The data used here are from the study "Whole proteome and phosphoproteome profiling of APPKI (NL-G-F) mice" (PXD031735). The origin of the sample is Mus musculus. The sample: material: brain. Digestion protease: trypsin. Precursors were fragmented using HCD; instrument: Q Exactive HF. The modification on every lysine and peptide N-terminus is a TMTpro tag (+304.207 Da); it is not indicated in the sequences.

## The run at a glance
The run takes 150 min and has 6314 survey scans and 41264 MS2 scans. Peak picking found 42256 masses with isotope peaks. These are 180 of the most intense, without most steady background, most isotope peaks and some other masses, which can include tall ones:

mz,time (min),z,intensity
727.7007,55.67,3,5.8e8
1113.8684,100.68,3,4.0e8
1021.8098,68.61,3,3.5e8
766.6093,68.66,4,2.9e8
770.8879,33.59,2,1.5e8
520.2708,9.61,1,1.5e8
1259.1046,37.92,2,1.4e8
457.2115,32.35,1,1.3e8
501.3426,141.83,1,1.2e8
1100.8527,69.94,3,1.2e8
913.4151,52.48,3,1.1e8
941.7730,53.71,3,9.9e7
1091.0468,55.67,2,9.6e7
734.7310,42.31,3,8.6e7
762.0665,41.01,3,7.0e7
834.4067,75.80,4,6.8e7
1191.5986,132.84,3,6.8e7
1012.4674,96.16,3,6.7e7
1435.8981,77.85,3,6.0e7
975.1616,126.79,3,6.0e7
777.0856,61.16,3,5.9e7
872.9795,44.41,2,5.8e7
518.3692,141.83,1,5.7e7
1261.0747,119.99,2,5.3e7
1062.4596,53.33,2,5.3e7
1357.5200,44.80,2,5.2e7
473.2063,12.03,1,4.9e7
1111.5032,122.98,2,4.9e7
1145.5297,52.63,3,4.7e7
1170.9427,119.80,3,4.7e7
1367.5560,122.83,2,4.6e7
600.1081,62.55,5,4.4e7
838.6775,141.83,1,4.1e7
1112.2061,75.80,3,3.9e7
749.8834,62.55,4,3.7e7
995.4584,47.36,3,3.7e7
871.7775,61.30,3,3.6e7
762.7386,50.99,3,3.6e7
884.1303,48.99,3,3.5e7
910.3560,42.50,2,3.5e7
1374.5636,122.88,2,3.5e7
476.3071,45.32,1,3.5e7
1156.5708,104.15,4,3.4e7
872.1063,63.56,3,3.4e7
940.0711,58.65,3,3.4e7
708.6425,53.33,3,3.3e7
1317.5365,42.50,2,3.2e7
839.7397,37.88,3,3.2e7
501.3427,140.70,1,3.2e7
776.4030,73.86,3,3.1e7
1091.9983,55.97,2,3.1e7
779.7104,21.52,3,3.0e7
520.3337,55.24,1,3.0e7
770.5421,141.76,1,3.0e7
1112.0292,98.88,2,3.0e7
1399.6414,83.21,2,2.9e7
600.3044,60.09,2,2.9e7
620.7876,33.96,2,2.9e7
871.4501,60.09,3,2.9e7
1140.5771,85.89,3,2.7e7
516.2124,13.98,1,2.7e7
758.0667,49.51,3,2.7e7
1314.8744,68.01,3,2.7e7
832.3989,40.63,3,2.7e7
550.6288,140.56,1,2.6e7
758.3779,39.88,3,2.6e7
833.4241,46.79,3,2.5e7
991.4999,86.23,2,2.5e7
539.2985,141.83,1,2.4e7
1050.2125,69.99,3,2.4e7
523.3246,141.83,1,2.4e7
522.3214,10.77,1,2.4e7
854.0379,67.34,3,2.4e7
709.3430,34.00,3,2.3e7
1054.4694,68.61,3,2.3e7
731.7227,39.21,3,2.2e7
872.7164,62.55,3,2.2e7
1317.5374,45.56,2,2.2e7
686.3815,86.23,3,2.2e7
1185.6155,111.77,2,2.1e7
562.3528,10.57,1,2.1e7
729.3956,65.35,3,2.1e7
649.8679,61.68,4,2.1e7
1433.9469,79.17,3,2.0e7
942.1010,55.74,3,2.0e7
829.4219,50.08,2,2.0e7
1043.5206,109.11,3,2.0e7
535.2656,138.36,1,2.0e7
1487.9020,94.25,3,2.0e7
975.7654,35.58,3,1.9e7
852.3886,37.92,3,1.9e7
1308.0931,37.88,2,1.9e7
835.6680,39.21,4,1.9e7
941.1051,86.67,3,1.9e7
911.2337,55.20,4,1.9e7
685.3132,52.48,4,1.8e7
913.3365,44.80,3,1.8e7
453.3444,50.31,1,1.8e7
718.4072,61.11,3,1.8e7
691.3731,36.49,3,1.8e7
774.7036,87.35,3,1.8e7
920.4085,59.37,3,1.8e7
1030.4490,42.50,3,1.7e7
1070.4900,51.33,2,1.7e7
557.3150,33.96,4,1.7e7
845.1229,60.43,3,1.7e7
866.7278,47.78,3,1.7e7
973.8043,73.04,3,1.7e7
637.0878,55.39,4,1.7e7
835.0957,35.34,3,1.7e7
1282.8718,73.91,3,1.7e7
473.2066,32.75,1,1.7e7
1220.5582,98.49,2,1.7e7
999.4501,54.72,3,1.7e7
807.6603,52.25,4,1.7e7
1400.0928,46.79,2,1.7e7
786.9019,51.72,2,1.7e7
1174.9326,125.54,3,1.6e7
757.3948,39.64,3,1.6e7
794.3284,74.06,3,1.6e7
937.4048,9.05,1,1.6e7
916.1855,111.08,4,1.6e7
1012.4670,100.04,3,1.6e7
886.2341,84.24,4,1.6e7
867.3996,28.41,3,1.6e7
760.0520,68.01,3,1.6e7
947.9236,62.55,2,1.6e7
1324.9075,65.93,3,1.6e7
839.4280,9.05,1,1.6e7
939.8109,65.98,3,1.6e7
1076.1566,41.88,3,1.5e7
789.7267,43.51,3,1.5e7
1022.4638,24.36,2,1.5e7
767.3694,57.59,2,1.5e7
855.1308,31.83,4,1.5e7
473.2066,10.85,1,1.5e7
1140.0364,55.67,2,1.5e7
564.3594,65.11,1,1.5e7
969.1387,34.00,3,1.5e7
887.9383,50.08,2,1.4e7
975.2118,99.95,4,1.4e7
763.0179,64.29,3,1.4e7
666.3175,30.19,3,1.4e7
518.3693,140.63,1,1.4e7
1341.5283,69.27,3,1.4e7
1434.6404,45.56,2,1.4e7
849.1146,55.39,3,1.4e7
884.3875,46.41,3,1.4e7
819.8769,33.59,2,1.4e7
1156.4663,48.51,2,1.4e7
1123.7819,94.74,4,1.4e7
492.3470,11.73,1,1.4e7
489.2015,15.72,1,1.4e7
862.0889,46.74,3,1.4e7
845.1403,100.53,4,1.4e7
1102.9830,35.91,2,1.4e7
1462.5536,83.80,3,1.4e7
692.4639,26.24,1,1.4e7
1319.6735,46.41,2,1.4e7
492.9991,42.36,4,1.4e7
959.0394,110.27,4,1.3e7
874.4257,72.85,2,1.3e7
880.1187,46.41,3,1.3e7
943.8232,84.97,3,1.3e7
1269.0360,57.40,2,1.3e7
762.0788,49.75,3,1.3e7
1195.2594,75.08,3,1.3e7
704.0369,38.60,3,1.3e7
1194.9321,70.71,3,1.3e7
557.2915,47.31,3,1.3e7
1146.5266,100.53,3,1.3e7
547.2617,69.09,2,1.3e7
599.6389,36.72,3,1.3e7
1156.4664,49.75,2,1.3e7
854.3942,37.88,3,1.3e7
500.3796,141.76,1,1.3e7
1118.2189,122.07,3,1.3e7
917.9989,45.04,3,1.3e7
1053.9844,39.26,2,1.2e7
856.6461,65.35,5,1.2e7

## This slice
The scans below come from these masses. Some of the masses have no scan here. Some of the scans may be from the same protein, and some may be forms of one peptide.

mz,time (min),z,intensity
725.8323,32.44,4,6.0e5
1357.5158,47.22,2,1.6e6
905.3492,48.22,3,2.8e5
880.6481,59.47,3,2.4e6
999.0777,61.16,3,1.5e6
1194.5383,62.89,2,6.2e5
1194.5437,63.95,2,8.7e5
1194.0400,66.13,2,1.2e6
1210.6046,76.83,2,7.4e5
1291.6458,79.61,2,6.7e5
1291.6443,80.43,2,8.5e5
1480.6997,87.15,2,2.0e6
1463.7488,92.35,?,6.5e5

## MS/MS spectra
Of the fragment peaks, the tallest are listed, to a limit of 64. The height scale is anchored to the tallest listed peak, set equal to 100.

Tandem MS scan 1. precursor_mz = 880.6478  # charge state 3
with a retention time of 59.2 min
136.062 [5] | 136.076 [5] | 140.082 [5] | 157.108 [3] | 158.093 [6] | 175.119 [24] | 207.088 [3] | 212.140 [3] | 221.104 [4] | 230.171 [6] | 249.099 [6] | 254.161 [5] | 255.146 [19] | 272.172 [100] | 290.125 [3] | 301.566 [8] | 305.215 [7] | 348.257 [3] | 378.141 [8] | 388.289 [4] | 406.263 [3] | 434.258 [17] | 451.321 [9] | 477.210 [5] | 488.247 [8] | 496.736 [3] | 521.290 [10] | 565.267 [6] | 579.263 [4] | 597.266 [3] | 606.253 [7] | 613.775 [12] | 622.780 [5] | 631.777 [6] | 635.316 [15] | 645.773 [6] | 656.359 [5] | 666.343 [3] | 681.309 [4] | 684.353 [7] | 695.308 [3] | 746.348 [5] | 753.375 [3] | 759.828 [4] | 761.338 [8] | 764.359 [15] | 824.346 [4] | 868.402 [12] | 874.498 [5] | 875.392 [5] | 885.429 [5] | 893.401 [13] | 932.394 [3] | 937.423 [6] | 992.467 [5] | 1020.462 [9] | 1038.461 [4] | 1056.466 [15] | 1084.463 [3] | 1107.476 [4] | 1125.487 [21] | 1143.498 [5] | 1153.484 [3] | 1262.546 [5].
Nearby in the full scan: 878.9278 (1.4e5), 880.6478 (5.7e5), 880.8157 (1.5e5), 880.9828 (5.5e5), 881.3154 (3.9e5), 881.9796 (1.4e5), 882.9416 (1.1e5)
Labelled peaks: {"y1": 175.119, "y2": 272.172, "y4": 488.247, "y5": 635.316, "y6": 764.359, "y7": 893.401, "y8": 1056.466, "b1": 434.258, "b2": 521.290, "b3": 684.353, "y1-H2O": 157.108, "y1-NH3": 158.093, "y2-H2O": 254.161, "y2-NH3": 255.146, "y6-H2O": 746.348, "y7-H2O": 875.392, "y8-H2O": 1038.461, "y9-H3PO4": 1125.487, "y10-H3PO4": 1262.546, "y10-H3PO4^2": 631.777, "b3-H2O": 666.343, "b4-H3PO4": 753.375, "b5-H3PO4": 868.402, "a1": 406.263, "a3": 656.359, "immonium Y": 136.076, "tag ion": 305.215}
Sequences that fit:
1) ESYS[Phospho]DS[Phospho]M[Oxidation]HS[Phospho]YEEFSEPR 0.99

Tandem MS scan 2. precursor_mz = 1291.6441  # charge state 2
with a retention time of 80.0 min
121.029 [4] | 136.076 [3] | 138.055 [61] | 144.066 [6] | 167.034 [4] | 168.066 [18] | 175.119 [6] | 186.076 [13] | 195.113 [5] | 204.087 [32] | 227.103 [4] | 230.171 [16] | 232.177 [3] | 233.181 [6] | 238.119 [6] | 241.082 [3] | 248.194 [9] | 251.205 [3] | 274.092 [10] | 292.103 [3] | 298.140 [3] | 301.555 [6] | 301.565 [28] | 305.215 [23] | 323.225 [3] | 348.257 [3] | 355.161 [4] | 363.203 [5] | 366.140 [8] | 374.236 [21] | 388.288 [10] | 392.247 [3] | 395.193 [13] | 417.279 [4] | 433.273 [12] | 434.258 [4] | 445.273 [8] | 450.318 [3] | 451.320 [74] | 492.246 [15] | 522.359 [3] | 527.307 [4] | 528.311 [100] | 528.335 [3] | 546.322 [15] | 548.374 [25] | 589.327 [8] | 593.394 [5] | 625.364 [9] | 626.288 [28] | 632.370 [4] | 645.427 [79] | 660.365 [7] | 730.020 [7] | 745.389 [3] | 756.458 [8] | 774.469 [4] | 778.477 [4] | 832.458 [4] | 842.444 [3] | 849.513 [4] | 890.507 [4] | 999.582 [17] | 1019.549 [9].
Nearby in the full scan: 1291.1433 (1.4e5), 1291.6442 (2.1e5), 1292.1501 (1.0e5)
Labelled peaks: {"y1": 451.320, "y2": 548.374, "y3": 645.427, "y4": 774.469, "y6": 999.582, "y4-H2O": 756.458, "b2-H3PO4": 445.273, "b3-H3PO4": 546.322, "b3-H2O": 626.288, "internal-PAE": 298.140, "internal-PQE": 355.161, "internal-PPPA": 363.203, "internal-PPAE": 395.193, "internal-PPPAE": 492.246, "tag ion": 305.215}
Sequences that fit:
1) S[Phospho]ATPPPAEPAS[Phospho]LPQEPPK 0.50
2) SAT[Phospho]PPPAEPAS[Phospho]LPQEPPK 0.20
3) S[Phospho]AT[Phospho]PPPAEPASLPQEPPK 0.20

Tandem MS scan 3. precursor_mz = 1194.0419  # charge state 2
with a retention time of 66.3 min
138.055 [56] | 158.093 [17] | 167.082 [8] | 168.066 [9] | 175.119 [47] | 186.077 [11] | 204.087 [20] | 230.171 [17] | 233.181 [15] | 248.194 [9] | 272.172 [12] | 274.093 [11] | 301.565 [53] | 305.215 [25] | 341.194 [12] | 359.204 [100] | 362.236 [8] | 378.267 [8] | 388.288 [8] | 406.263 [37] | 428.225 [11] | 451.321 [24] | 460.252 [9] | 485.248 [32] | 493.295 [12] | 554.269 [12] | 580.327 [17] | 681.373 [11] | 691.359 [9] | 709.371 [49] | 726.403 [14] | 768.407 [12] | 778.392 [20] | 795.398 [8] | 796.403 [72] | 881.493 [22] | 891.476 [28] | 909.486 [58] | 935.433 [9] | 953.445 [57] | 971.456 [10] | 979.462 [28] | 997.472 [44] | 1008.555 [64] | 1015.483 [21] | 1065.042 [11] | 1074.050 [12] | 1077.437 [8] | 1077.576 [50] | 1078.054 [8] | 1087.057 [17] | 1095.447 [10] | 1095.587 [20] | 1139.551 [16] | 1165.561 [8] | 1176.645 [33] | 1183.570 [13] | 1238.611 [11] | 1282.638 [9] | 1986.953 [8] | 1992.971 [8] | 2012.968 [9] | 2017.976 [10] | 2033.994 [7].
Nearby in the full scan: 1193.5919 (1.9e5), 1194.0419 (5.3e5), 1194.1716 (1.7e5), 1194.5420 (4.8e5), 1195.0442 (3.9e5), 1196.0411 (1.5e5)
Labelled peaks: {"y1": 175.119, "y3": 359.204, "b1": 406.263, "b2": 493.295, "b3": 580.327, "b4": 709.371, "b5": 796.403, "b6": 909.486, "b7": 1008.555, "y1-NH3": 158.093, "y3-H2O": 341.194, "y4-H3PO4": 428.225, "y5-H3PO4": 485.248, "y11-H3PO4": 1015.483, "y11-H2O": 1095.447, "b4-H2O": 691.359, "b5-H2O": 778.392, "b6-H2O": 891.476, "b8-H3PO4": 1077.576, "b9-H3PO4": 1176.645, "a1": 378.267, "a4": 681.373, "a5": 768.407, "a6": 881.493, "tag ion": 305.215}
Sequences that fit:
1) TSSESIVS[Phospho]VPASSTSGS[Phospho]PSR 0.30
2) TSSESIVSVPASSTS[Phospho]GS[Phospho]PSR 0.25
3) TSSESIVSVPASS[Phospho]TSGS[Phospho]PSR 0.20
4) TSSESIVSVPAS[Phospho]STSGS[Phospho]PSR 0.15

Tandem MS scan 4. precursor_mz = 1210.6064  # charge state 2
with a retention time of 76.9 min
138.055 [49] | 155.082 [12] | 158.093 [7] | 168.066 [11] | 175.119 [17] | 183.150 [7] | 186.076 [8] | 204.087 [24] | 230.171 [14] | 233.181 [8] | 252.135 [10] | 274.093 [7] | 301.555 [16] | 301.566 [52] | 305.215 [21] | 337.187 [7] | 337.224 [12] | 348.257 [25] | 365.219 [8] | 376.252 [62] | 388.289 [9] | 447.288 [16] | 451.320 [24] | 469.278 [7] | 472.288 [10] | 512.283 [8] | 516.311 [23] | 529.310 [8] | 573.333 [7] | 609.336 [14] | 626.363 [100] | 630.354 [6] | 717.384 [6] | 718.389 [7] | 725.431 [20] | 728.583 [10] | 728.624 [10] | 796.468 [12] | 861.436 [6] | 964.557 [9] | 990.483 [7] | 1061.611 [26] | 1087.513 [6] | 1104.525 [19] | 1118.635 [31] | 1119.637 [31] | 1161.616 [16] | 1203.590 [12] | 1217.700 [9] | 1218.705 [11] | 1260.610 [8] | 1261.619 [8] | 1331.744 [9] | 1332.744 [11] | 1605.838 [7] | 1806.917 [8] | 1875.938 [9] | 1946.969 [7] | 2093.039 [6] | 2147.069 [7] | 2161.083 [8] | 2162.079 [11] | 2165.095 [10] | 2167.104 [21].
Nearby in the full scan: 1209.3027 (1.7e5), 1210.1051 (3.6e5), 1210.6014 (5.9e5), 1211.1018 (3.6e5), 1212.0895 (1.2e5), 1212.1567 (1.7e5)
Labelled peaks: {"y1": 175.119, "y4": 472.288, "y5": 529.310, "y6": 626.363, "y7": 725.431, "y8": 796.468, "y10": 964.557, "y11": 1061.611, "y12": 1118.635, "y13": 1217.700, "y14": 1331.744, "b1": 376.252, "b2": 447.288, "y1-NH3": 158.093, "y5-NH3": 512.283, "y6-NH3": 609.336, "b3-H3PO4": 516.311, "b4-H3PO4": 573.333, "b5-H3PO4": 630.354, "b6-H3PO4": 717.384, "b8-H3PO4": 861.436, "b9-H3PO4": 990.483, "b10-H3PO4": 1104.525, "b11-H3PO4": 1203.590, "b12-H3PO4": 1260.610, "a1": 348.257, "internal-GP": 155.082, "internal-GPP": 252.135, "internal-PPAA": 337.187, "internal-PGPL": 365.219, "tag ion": 305.215, "b6-H3PO4 M+1": 718.389, "y12 M+1": 1119.637, "y13 M+1": 1218.705, "b12-H3PO4 M+1": 1261.619, "y14 M+1": 1332.744}
Sequences that fit:
1) AAS[Phospho]GGSSGENVGPPAAVPGPLSR isolated at M+1 0.98

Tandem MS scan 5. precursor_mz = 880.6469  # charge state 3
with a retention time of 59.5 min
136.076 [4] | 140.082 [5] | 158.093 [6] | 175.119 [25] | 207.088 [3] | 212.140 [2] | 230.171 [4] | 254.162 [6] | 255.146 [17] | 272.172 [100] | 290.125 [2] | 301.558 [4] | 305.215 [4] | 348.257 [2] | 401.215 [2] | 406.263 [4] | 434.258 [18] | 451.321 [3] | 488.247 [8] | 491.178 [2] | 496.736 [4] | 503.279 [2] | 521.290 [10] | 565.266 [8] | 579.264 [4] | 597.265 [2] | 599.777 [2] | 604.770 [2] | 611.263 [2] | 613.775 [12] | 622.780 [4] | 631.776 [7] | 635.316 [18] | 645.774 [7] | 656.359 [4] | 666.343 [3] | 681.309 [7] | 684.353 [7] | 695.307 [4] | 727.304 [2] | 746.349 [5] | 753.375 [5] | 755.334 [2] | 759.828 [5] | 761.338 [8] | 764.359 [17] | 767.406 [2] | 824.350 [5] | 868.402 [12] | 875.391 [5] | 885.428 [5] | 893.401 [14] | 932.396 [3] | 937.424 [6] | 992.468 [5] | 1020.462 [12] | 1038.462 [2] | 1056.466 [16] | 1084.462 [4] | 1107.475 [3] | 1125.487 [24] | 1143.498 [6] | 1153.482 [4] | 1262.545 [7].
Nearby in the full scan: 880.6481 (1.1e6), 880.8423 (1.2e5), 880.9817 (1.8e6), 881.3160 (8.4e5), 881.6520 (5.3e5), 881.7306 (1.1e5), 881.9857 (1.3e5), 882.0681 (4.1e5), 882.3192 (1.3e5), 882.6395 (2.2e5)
The same precursor as scan 1 and at about the same time. Shared peaks include that scan's b3, y1, y2, y4, y5, y6, y7 and y8.
Labelled peaks: {"y1": 175.119, "y2": 272.172, "y3": 401.215, "y4": 488.247, "y5": 635.316, "y6": 764.359, "y7": 893.401, "y8": 1056.466, "b1": 434.258, "b2": 521.290, "b3": 684.353, "y1-NH3": 158.093, "y2-H2O": 254.162, "y2-NH3": 255.146, "y6-H2O": 746.349, "y7-H2O": 875.391, "y8-H2O": 1038.462, "y9-H3PO4": 1125.487, "y10-H3PO4": 1262.545, "y10-H3PO4^2": 631.776, "b2-H2O": 503.279, "b3-H2O": 666.343, "b4-H3PO4": 753.375, "b5-H3PO4": 868.402, "a1": 406.263, "a3": 656.359, "immonium Y": 136.076, "tag ion": 305.215}
Sequences that fit:
1) ESYS[Phospho]DS[Phospho]M[Oxidation]HS[Phospho]YEEFSEPR 0.99

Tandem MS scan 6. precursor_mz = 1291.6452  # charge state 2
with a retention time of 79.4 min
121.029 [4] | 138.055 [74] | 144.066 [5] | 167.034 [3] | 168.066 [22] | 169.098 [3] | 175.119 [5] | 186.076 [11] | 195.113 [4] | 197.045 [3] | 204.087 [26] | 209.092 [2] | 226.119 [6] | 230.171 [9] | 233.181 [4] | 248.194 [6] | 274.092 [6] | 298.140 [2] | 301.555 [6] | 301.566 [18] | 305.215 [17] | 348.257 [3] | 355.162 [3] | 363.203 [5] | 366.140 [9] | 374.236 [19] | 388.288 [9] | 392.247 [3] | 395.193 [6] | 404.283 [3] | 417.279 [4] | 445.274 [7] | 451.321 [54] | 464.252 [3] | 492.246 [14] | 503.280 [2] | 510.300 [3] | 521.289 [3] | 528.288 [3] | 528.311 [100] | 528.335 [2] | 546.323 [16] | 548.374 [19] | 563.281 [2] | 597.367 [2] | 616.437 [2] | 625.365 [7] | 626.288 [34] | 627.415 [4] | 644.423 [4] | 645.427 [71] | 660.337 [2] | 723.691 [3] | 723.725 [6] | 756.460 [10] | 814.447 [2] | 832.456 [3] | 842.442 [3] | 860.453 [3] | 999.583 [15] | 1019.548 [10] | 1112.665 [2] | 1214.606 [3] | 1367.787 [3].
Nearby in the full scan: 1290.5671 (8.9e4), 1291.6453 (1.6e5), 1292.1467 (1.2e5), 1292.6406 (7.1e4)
Labelled peaks: {"y1": 451.321, "y2": 548.374, "y3": 645.427, "y6": 999.583, "y7": 1112.665, "y10": 1367.787, "y3-H2O": 627.415, "y4-H2O": 756.460, "b2-H3PO4": 445.274, "b3-H3PO4": 626.288, "internal-PAE": 298.140, "internal-PQE": 355.162, "internal-PPPA": 363.203, "internal-PPAE": 395.193, "internal-PPPAE": 492.246, "internal-PPAEPA": 563.281, "tag ion": 305.215}
Sequences that fit:
1) S[Phospho]AT[Phospho]PPPAEPASLPQEPPK 0.70
2) S[Phospho]ATPPPAEPAS[Phospho]LPQEPPK 0.15
3) none of these 0.15

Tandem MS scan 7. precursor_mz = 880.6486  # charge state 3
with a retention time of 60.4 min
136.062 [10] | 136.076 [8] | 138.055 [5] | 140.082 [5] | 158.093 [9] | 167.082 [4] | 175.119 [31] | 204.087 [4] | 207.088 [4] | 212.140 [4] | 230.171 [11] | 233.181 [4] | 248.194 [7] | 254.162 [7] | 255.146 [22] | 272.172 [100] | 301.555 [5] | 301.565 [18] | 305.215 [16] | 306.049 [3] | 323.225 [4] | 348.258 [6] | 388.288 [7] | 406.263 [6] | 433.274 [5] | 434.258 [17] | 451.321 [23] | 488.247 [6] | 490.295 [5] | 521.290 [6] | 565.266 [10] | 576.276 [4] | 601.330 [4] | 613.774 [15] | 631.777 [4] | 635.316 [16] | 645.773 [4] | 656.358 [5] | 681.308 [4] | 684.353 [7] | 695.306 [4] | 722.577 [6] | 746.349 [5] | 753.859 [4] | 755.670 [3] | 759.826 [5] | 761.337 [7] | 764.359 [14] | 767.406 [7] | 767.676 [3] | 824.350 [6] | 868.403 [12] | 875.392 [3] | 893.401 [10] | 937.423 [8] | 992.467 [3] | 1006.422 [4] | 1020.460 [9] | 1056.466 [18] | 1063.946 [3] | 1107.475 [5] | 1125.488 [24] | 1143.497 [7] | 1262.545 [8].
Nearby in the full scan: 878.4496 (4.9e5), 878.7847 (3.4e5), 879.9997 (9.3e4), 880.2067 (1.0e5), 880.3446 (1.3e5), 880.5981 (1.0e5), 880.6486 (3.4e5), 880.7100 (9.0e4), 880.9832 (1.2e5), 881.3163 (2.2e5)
Same precursor as scan 1. Shared peaks include that scan's b3, y1, y2, y4, y5, y6, y7 and y8.
Labelled peaks: {"y1": 175.119, "y2": 272.172, "y4": 488.247, "y5": 635.316, "y6": 764.359, "y7": 893.401, "y8": 1056.466, "b1": 434.258, "b2": 521.290, "b3": 684.353, "y1-NH3": 158.093, "y2-H2O": 254.162, "y2-NH3": 255.146, "y6-H2O": 746.349, "y7-H2O": 875.392, "y9-H3PO4": 1125.488, "y10-H3PO4": 1262.545, "y10-H3PO4^2": 631.777, "b5-H3PO4": 868.403, "a1": 406.263, "a3": 656.358, "immonium Y": 136.076, "tag ion": 305.215}
Sequences that fit:
1) ESYS[Phospho]DS[Phospho]M[Oxidation]HS[Phospho]YEEFSEPR 0.95

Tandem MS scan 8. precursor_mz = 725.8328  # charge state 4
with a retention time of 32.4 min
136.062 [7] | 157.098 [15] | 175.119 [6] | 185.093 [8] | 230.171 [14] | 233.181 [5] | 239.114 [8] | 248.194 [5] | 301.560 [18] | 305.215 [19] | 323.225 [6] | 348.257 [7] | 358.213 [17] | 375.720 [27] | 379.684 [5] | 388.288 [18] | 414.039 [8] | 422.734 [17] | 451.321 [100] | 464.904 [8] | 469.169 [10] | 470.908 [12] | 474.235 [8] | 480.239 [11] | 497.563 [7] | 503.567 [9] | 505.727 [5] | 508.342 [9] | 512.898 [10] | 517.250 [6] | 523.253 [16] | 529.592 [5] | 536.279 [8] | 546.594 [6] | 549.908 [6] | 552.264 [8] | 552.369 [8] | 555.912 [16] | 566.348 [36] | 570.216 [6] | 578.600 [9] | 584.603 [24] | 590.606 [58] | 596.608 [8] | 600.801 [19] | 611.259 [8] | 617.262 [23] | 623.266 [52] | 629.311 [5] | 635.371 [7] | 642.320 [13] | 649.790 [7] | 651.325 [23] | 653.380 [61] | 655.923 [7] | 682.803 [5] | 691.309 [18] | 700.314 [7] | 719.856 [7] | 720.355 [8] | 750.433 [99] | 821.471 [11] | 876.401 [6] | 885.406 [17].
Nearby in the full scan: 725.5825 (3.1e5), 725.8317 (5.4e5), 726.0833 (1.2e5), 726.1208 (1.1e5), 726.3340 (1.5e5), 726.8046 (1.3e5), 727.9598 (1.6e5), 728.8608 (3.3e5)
Labelled peaks: {"y1": 451.321, "y2": 566.348, "y3": 653.380, "y4": 750.433, "y4^2": 375.720, "y5": 821.471, "b14^3": 655.923, "y3-H2O": 635.371, "b4-H3PO4^2": 358.213, "b5-H3PO4^2": 422.734, "b9-H3PO4^2": 649.790, "b10-H3PO4^2": 700.314, "internal-HESD": 469.169, "tag ion": 305.215}
Sequences that fit:
1) QRGS[Phospho]ETGS[Phospho]ETHESDLAPSDK isolated at M+1 0.50
2) QRGS[Phospho]ET[Phospho]GSETHESDLAPSDK isolated at M+1 0.40
3) QRGS[Phospho]ETGSET[Phospho]HESDLAPSDK isolated at M+1 0.05

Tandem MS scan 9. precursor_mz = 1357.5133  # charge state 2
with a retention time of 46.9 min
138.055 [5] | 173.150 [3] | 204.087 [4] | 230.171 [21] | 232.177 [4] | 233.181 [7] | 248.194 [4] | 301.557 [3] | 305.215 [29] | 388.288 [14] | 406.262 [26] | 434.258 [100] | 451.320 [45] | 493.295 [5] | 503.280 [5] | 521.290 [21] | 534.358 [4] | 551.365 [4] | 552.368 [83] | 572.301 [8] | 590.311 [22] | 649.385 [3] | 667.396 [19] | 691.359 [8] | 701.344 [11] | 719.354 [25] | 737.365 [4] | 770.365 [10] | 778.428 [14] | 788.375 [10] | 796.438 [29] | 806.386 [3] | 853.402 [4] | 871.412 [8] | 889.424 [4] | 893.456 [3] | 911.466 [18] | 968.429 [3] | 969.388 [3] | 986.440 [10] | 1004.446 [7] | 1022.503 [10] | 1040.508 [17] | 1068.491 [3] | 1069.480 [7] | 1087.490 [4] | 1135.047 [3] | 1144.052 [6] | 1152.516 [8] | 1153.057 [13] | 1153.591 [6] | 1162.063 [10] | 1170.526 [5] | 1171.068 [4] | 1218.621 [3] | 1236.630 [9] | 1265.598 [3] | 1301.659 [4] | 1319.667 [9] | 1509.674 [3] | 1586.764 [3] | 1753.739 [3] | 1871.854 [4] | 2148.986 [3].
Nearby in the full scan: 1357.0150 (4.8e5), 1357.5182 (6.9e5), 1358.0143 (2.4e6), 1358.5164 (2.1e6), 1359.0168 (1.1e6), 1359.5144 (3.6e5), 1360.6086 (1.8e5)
Labelled peaks: {"y1": 451.320, "y2": 552.368, "y3": 667.396, "y4": 796.438, "y5": 911.466, "y6": 1040.508, "y7": 1153.591, "b1": 434.258, "b2": 521.290, "b4": 737.365, "y2-H2O": 534.358, "y3-H2O": 649.385, "y4-H2O": 778.428, "y5-H2O": 893.456, "y6-H2O": 1022.503, "y8-H3PO4": 1236.630, "b2-H2O": 503.280, "b3-H2O": 590.311, "b4-H2O": 719.354, "b5-H3PO4": 806.386, "a1": 406.262, "a2": 493.295, "tag ion": 305.215}
Sequences that fit:
1) ESSES[Phospho]T[Phospho]NT[Phospho]T[Phospho]IEDEDTK 0.85
2) none of these 0.15

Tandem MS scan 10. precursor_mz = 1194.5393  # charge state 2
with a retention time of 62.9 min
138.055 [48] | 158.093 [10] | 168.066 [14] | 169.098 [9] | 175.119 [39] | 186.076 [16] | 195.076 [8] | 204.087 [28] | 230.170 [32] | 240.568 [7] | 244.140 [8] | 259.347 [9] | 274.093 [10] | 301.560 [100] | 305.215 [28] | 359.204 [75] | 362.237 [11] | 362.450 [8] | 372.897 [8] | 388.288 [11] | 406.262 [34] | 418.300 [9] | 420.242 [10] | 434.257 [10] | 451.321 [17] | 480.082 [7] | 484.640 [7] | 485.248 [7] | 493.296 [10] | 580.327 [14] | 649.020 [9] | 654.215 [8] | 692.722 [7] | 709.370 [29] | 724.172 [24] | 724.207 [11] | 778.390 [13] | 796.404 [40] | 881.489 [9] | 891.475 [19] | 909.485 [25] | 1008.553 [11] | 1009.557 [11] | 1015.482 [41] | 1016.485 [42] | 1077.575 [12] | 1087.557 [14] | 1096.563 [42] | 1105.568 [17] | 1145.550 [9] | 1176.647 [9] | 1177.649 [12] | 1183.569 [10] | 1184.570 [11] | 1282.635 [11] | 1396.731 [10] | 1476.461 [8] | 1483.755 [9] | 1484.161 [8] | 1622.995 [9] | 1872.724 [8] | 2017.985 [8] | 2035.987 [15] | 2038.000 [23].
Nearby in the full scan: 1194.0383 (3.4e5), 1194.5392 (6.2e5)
Labelled peaks: {"y1": 175.119, "y3": 359.204, "b1": 406.262, "b2": 493.296, "b3": 580.327, "b4": 709.370, "b5": 796.404, "b6": 909.485, "b7": 1008.553, "y1-NH3": 158.093, "y2-H2O": 244.140, "y5-H3PO4": 485.248, "y11-H3PO4": 1015.482, "b5-H2O": 778.390, "b6-H2O": 891.475, "b8-H3PO4": 1077.575, "b9-H3PO4": 1176.647, "a6": 881.489, "tag ion": 305.215, "b7 M+1": 1009.557, "y11-H3PO4 M+1": 1016.485, "b9-H3PO4 M+1": 1177.649}
Sequences that fit:
1) TSSESIVS[Phospho]VPASSTSGS[Phospho]PSR isolated at M+1 0.90

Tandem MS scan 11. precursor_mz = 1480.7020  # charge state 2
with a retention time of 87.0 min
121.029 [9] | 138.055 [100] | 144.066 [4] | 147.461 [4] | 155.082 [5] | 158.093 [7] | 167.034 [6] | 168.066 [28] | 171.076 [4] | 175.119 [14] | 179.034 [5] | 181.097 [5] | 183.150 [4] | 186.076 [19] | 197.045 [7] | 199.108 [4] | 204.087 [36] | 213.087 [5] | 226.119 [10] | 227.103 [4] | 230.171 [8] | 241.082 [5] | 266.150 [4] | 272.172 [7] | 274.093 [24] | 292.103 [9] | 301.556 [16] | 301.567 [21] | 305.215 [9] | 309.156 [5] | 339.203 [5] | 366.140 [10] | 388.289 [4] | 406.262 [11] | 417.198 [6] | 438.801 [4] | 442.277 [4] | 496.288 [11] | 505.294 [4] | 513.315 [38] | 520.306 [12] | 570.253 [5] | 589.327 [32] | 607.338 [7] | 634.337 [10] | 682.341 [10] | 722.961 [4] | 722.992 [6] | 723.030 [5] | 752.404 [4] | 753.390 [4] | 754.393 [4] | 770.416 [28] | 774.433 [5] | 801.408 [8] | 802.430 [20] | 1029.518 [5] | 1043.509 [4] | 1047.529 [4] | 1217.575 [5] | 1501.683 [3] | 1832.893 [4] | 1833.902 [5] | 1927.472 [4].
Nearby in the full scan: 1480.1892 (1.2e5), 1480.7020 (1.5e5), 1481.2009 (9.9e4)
Labelled peaks: {"y1": 175.119, "y4": 513.315, "y6": 770.416, "y9": 1043.509, "y11": 1217.575, "y17": 1832.893, "b1": 406.262, "b2": 520.306, "y1-NH3": 158.093, "y4-NH3": 496.288, "y6-H2O": 752.404, "y6-NH3": 753.390, "b3-H3PO4": 589.327, "b5-H3PO4": 801.408, "b7-H3PO4": 1029.518, "internal-PLQ": 339.203, "tag ion": 305.215, "y6-NH3 M+1": 754.393, "y17 M+1": 1833.902}
Sequences that fit:
1) TNS[Phospho]PDLDSQSLSLSSGTDQEPLQR isolated at M+1 0.50
2) TNSPDLDS[Phospho]QSLSLSSGTDQEPLQR isolated at M+1 0.25
3) TNSPDLDSQS[Phospho]LSLSSGTDQEPLQR isolated at M+1 0.10
4) TNSPDLDSQSLS[Phospho]LSSGTDQEPLQR isolated at M+1 0.05

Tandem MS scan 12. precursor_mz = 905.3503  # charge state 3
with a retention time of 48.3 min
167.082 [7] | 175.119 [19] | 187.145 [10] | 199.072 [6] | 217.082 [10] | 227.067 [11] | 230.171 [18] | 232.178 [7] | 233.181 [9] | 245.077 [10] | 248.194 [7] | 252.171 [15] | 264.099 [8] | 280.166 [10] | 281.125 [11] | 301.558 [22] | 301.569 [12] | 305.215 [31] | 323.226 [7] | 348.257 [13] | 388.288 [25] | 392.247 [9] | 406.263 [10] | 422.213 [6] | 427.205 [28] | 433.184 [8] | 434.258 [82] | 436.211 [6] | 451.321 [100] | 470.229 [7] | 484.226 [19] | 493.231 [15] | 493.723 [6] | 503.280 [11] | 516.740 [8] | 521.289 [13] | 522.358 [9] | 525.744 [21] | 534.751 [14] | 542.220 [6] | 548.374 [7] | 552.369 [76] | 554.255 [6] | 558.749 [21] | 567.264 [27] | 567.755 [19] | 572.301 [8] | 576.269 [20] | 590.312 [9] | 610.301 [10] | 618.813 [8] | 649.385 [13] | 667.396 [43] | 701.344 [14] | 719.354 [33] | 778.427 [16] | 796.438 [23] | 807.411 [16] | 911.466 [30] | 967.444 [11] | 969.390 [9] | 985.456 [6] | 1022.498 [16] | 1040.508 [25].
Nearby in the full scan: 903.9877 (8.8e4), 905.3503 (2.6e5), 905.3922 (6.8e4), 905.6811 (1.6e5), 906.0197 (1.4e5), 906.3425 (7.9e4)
Labelled peaks: {"y1": 451.321, "y2": 552.369, "y3": 667.396, "y4": 796.438, "y5": 911.466, "y6": 1040.508, "b1": 434.258, "b2": 521.289, "y3-H2O": 649.385, "y4-H2O": 778.427, "y6-H2O": 1022.498, "y8-H2O^2": 618.813, "b2-H2O": 503.280, "b3-H3PO4": 590.312, "b4-H3PO4": 719.354, "a1": 406.263, "internal-DT-H2O": 199.072, "internal-DT": 217.082, "internal-ED-H2O": 227.067, "internal-ED": 245.077, "tag ion": 305.215}
Sequences that fit:
1) ESS[Phospho]ES[Phospho]T[Phospho]NT[Phospho]TIEDEDTK 0.25
2) ESS[Phospho]ES[Phospho]T[Phospho]NTT[Phospho]IEDEDTK 0.25
3) ESS[Phospho]ES[Phospho]TNT[Phospho]T[Phospho]IEDEDTK 0.20
4) ESS[Phospho]EST[Phospho]NT[Phospho]T[Phospho]IEDEDTK 0.15
5) none of these 0.15

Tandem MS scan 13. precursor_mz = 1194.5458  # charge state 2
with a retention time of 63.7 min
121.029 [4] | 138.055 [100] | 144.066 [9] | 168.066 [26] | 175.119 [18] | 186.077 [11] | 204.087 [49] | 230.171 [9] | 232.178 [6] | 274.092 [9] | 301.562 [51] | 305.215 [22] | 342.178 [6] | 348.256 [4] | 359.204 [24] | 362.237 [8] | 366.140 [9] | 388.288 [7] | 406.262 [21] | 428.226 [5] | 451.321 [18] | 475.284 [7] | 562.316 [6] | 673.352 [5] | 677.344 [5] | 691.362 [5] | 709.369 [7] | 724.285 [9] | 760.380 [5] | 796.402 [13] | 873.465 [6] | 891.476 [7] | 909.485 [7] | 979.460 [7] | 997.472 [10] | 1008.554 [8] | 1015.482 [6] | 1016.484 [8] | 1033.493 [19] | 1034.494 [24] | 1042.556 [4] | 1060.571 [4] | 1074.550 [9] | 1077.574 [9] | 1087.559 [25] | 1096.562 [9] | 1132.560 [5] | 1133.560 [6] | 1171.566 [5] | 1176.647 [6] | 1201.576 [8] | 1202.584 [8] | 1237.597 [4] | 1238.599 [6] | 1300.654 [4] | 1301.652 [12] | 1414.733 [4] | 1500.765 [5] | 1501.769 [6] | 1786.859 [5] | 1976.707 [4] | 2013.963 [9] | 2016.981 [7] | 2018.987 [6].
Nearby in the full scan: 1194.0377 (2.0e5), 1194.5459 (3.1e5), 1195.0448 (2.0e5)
Labelled peaks: {"y1": 175.119, "y3": 359.204, "b1": 406.262, "b4": 709.369, "b5": 796.402, "b6": 909.485, "b7": 1008.554, "y3-NH3": 342.178, "y4-H3PO4": 428.226, "y11-H3PO4": 1015.482, "b2-H2O": 475.284, "b3-H2O": 562.316, "b4-H2O": 691.362, "b6-H2O": 891.476, "b8-H3PO4": 1077.574, "b9-H3PO4": 1176.647, "b15-H2O": 1786.859, "internal-VS[Phospho]V": 366.140, "tag ion": 305.215, "y11-H3PO4 M+1": 1016.484}
Sequences that fit:
1) TSSESIVS[Phospho]VPASSTSGS[Phospho]PSR isolated at M+1 0.85
2) none of these 0.15

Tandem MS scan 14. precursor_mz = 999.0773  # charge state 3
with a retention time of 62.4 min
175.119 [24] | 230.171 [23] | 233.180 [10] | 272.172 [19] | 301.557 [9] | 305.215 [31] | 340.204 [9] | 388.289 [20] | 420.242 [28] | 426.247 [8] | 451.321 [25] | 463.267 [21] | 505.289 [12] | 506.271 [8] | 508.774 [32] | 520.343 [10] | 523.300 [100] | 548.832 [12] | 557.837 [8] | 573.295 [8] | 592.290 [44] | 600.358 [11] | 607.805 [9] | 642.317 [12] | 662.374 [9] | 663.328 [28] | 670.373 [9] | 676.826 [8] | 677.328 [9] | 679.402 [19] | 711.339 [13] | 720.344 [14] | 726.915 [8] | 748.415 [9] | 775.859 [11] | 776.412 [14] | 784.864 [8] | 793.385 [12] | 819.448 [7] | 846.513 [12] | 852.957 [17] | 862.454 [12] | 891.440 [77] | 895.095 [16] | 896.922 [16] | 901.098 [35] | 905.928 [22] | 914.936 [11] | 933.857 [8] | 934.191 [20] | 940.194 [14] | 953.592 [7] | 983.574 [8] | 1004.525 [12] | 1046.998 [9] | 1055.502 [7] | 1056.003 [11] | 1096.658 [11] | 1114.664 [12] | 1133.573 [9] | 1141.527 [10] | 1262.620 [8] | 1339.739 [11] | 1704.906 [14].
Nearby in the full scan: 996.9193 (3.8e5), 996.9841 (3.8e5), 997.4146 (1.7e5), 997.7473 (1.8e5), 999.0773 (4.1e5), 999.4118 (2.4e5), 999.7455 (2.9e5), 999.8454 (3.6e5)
Labelled peaks: {"y1": 175.119, "y2": 272.172, "y4": 426.247, "y5": 523.300, "y6": 679.402, "y6^2": 340.204, "y9^2": 508.774, "y10^2": 573.295, "b1": 420.242, "b3": 592.290, "b4": 663.328, "b5": 776.412, "b6": 891.440, "b7": 1004.525, "b8": 1133.573, "b9": 1262.620, "y5-NH3": 506.271, "y6-NH3": 662.374, "y8-NH3": 862.454, "y11-H3PO4^2": 607.805, "a5": 748.415, "tag ion": 305.215}
Sequences that fit:
1) DGDALDLEES[Phospho]SS[Phospho]S[Phospho]EHAERPPGPR 0.40
2) DGDALDLEESS[Phospho]S[Phospho]S[Phospho]EHAERPPGPR 0.35
3) DGDALDLEES[Phospho]S[Phospho]SS[Phospho]EHAERPPGPR 0.20

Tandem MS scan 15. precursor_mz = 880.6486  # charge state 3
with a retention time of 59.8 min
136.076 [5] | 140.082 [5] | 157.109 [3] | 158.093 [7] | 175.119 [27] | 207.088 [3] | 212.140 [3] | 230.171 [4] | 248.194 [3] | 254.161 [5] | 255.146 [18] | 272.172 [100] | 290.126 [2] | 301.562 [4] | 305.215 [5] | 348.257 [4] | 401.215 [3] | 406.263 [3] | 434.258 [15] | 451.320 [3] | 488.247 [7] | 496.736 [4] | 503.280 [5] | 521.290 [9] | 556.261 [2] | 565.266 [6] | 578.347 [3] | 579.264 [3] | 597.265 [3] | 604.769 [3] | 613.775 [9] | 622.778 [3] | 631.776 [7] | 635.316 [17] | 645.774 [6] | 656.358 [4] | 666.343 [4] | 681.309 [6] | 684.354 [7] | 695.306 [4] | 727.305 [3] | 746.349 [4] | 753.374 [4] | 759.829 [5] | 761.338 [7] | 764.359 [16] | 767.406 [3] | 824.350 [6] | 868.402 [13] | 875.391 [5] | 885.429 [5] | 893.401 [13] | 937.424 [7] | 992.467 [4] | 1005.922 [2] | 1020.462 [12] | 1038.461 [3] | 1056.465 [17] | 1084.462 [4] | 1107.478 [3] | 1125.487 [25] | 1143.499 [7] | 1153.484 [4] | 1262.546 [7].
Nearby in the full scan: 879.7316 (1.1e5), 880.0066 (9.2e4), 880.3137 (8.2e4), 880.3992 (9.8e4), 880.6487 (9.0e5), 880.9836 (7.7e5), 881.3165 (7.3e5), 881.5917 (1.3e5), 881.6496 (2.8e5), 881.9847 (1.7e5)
The same precursor as scan 7. Recurring here: that scan's b3, y1, y2, y4, y5, y6, y7 and y8.
Labelled peaks: {"y1": 175.119, "y2": 272.172, "y3": 401.215, "y4": 488.247, "y5": 635.316, "y6": 764.359, "y7": 893.401, "y8": 1056.465, "b1": 434.258, "b2": 521.290, "b3": 684.354, "y1-H2O": 157.109, "y1-NH3": 158.093, "y2-H2O": 254.161, "y2-NH3": 255.146, "y6-H2O": 746.349, "y7-H2O": 875.391, "y8-H2O": 1038.461, "y9-H3PO4": 1125.487, "y10-H3PO4": 1262.546, "y10-H3PO4^2": 631.776, "b2-H2O": 503.280, "b3-H2O": 666.343, "b4-H3PO4": 753.374, "b5-H3PO4": 868.402, "a1": 406.263, "a3": 656.358, "immonium Y": 136.076, "tag ion": 305.215}
Sequences that fit:
1) ESYS[Phospho]DS[Phospho]M[Oxidation]HS[Phospho]YEEFSEPR 0.98

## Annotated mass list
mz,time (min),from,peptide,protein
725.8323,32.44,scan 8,QRGS[Phospho]ETGS[Phospho]ETHESDLAPSDK isolated at M+1 (site uncertain),Prrc2a
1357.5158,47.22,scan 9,ESSES[Phospho]T[Phospho]NT[Phospho]T[Phospho]IEDEDTK,Camk2a
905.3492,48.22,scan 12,ESS[Phospho]ES[Phospho]T[Phospho]NT[Phospho]TIEDEDTK (site uncertain),Camk2a
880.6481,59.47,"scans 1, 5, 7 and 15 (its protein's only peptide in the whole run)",ESYS[Phospho]DS[Phospho]M[Oxidation]HS[Phospho]YEEFSEPR,Unc13a (rests on one peptide)
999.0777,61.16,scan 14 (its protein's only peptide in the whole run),DGDALDLEES[Phospho]SS[Phospho]S[Phospho]EHAERPPGPR (site uncertain),Adra2a (rests on one peptide)
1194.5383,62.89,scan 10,TSSESIVS[Phospho]VPASSTSGS[Phospho]PSR isolated at M+1,Ablim2
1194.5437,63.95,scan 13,TSSESIVS[Phospho]VPASSTSGS[Phospho]PSR isolated at M+1,Ablim2
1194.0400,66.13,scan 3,TSSESIVS[Phospho]VPASSTSGS[Phospho]PSR (site uncertain),Ablim2
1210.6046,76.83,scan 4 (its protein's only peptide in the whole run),AAS[Phospho]GGSSGENVGPPAAVPGPLSR isolated at M+1,Taok2 (or a close relative) (rests on one peptide)
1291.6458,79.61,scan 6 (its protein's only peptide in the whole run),S[Phospho]AT[Phospho]PPPAEPASLPQEPPK (site uncertain),G3bp2 (rests on one peptide)
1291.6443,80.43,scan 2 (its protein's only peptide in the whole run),S[Phospho]ATPPPAEPAS[Phospho]LPQEPPK (site uncertain),G3bp2 (rests on one peptide)
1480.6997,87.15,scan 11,TNS[Phospho]PDLDSQSLSLSSGTDQEPLQR isolated at M+1 (site uncertain),Ablim2
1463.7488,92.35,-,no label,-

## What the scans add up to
- Scans 3, 10, 11 and 13: 2 peptides of Actin-binding LIM protein 2 (Ablim2, Q8BL65). These scans cover residues 278-297 and 475-498 of its 612 residues.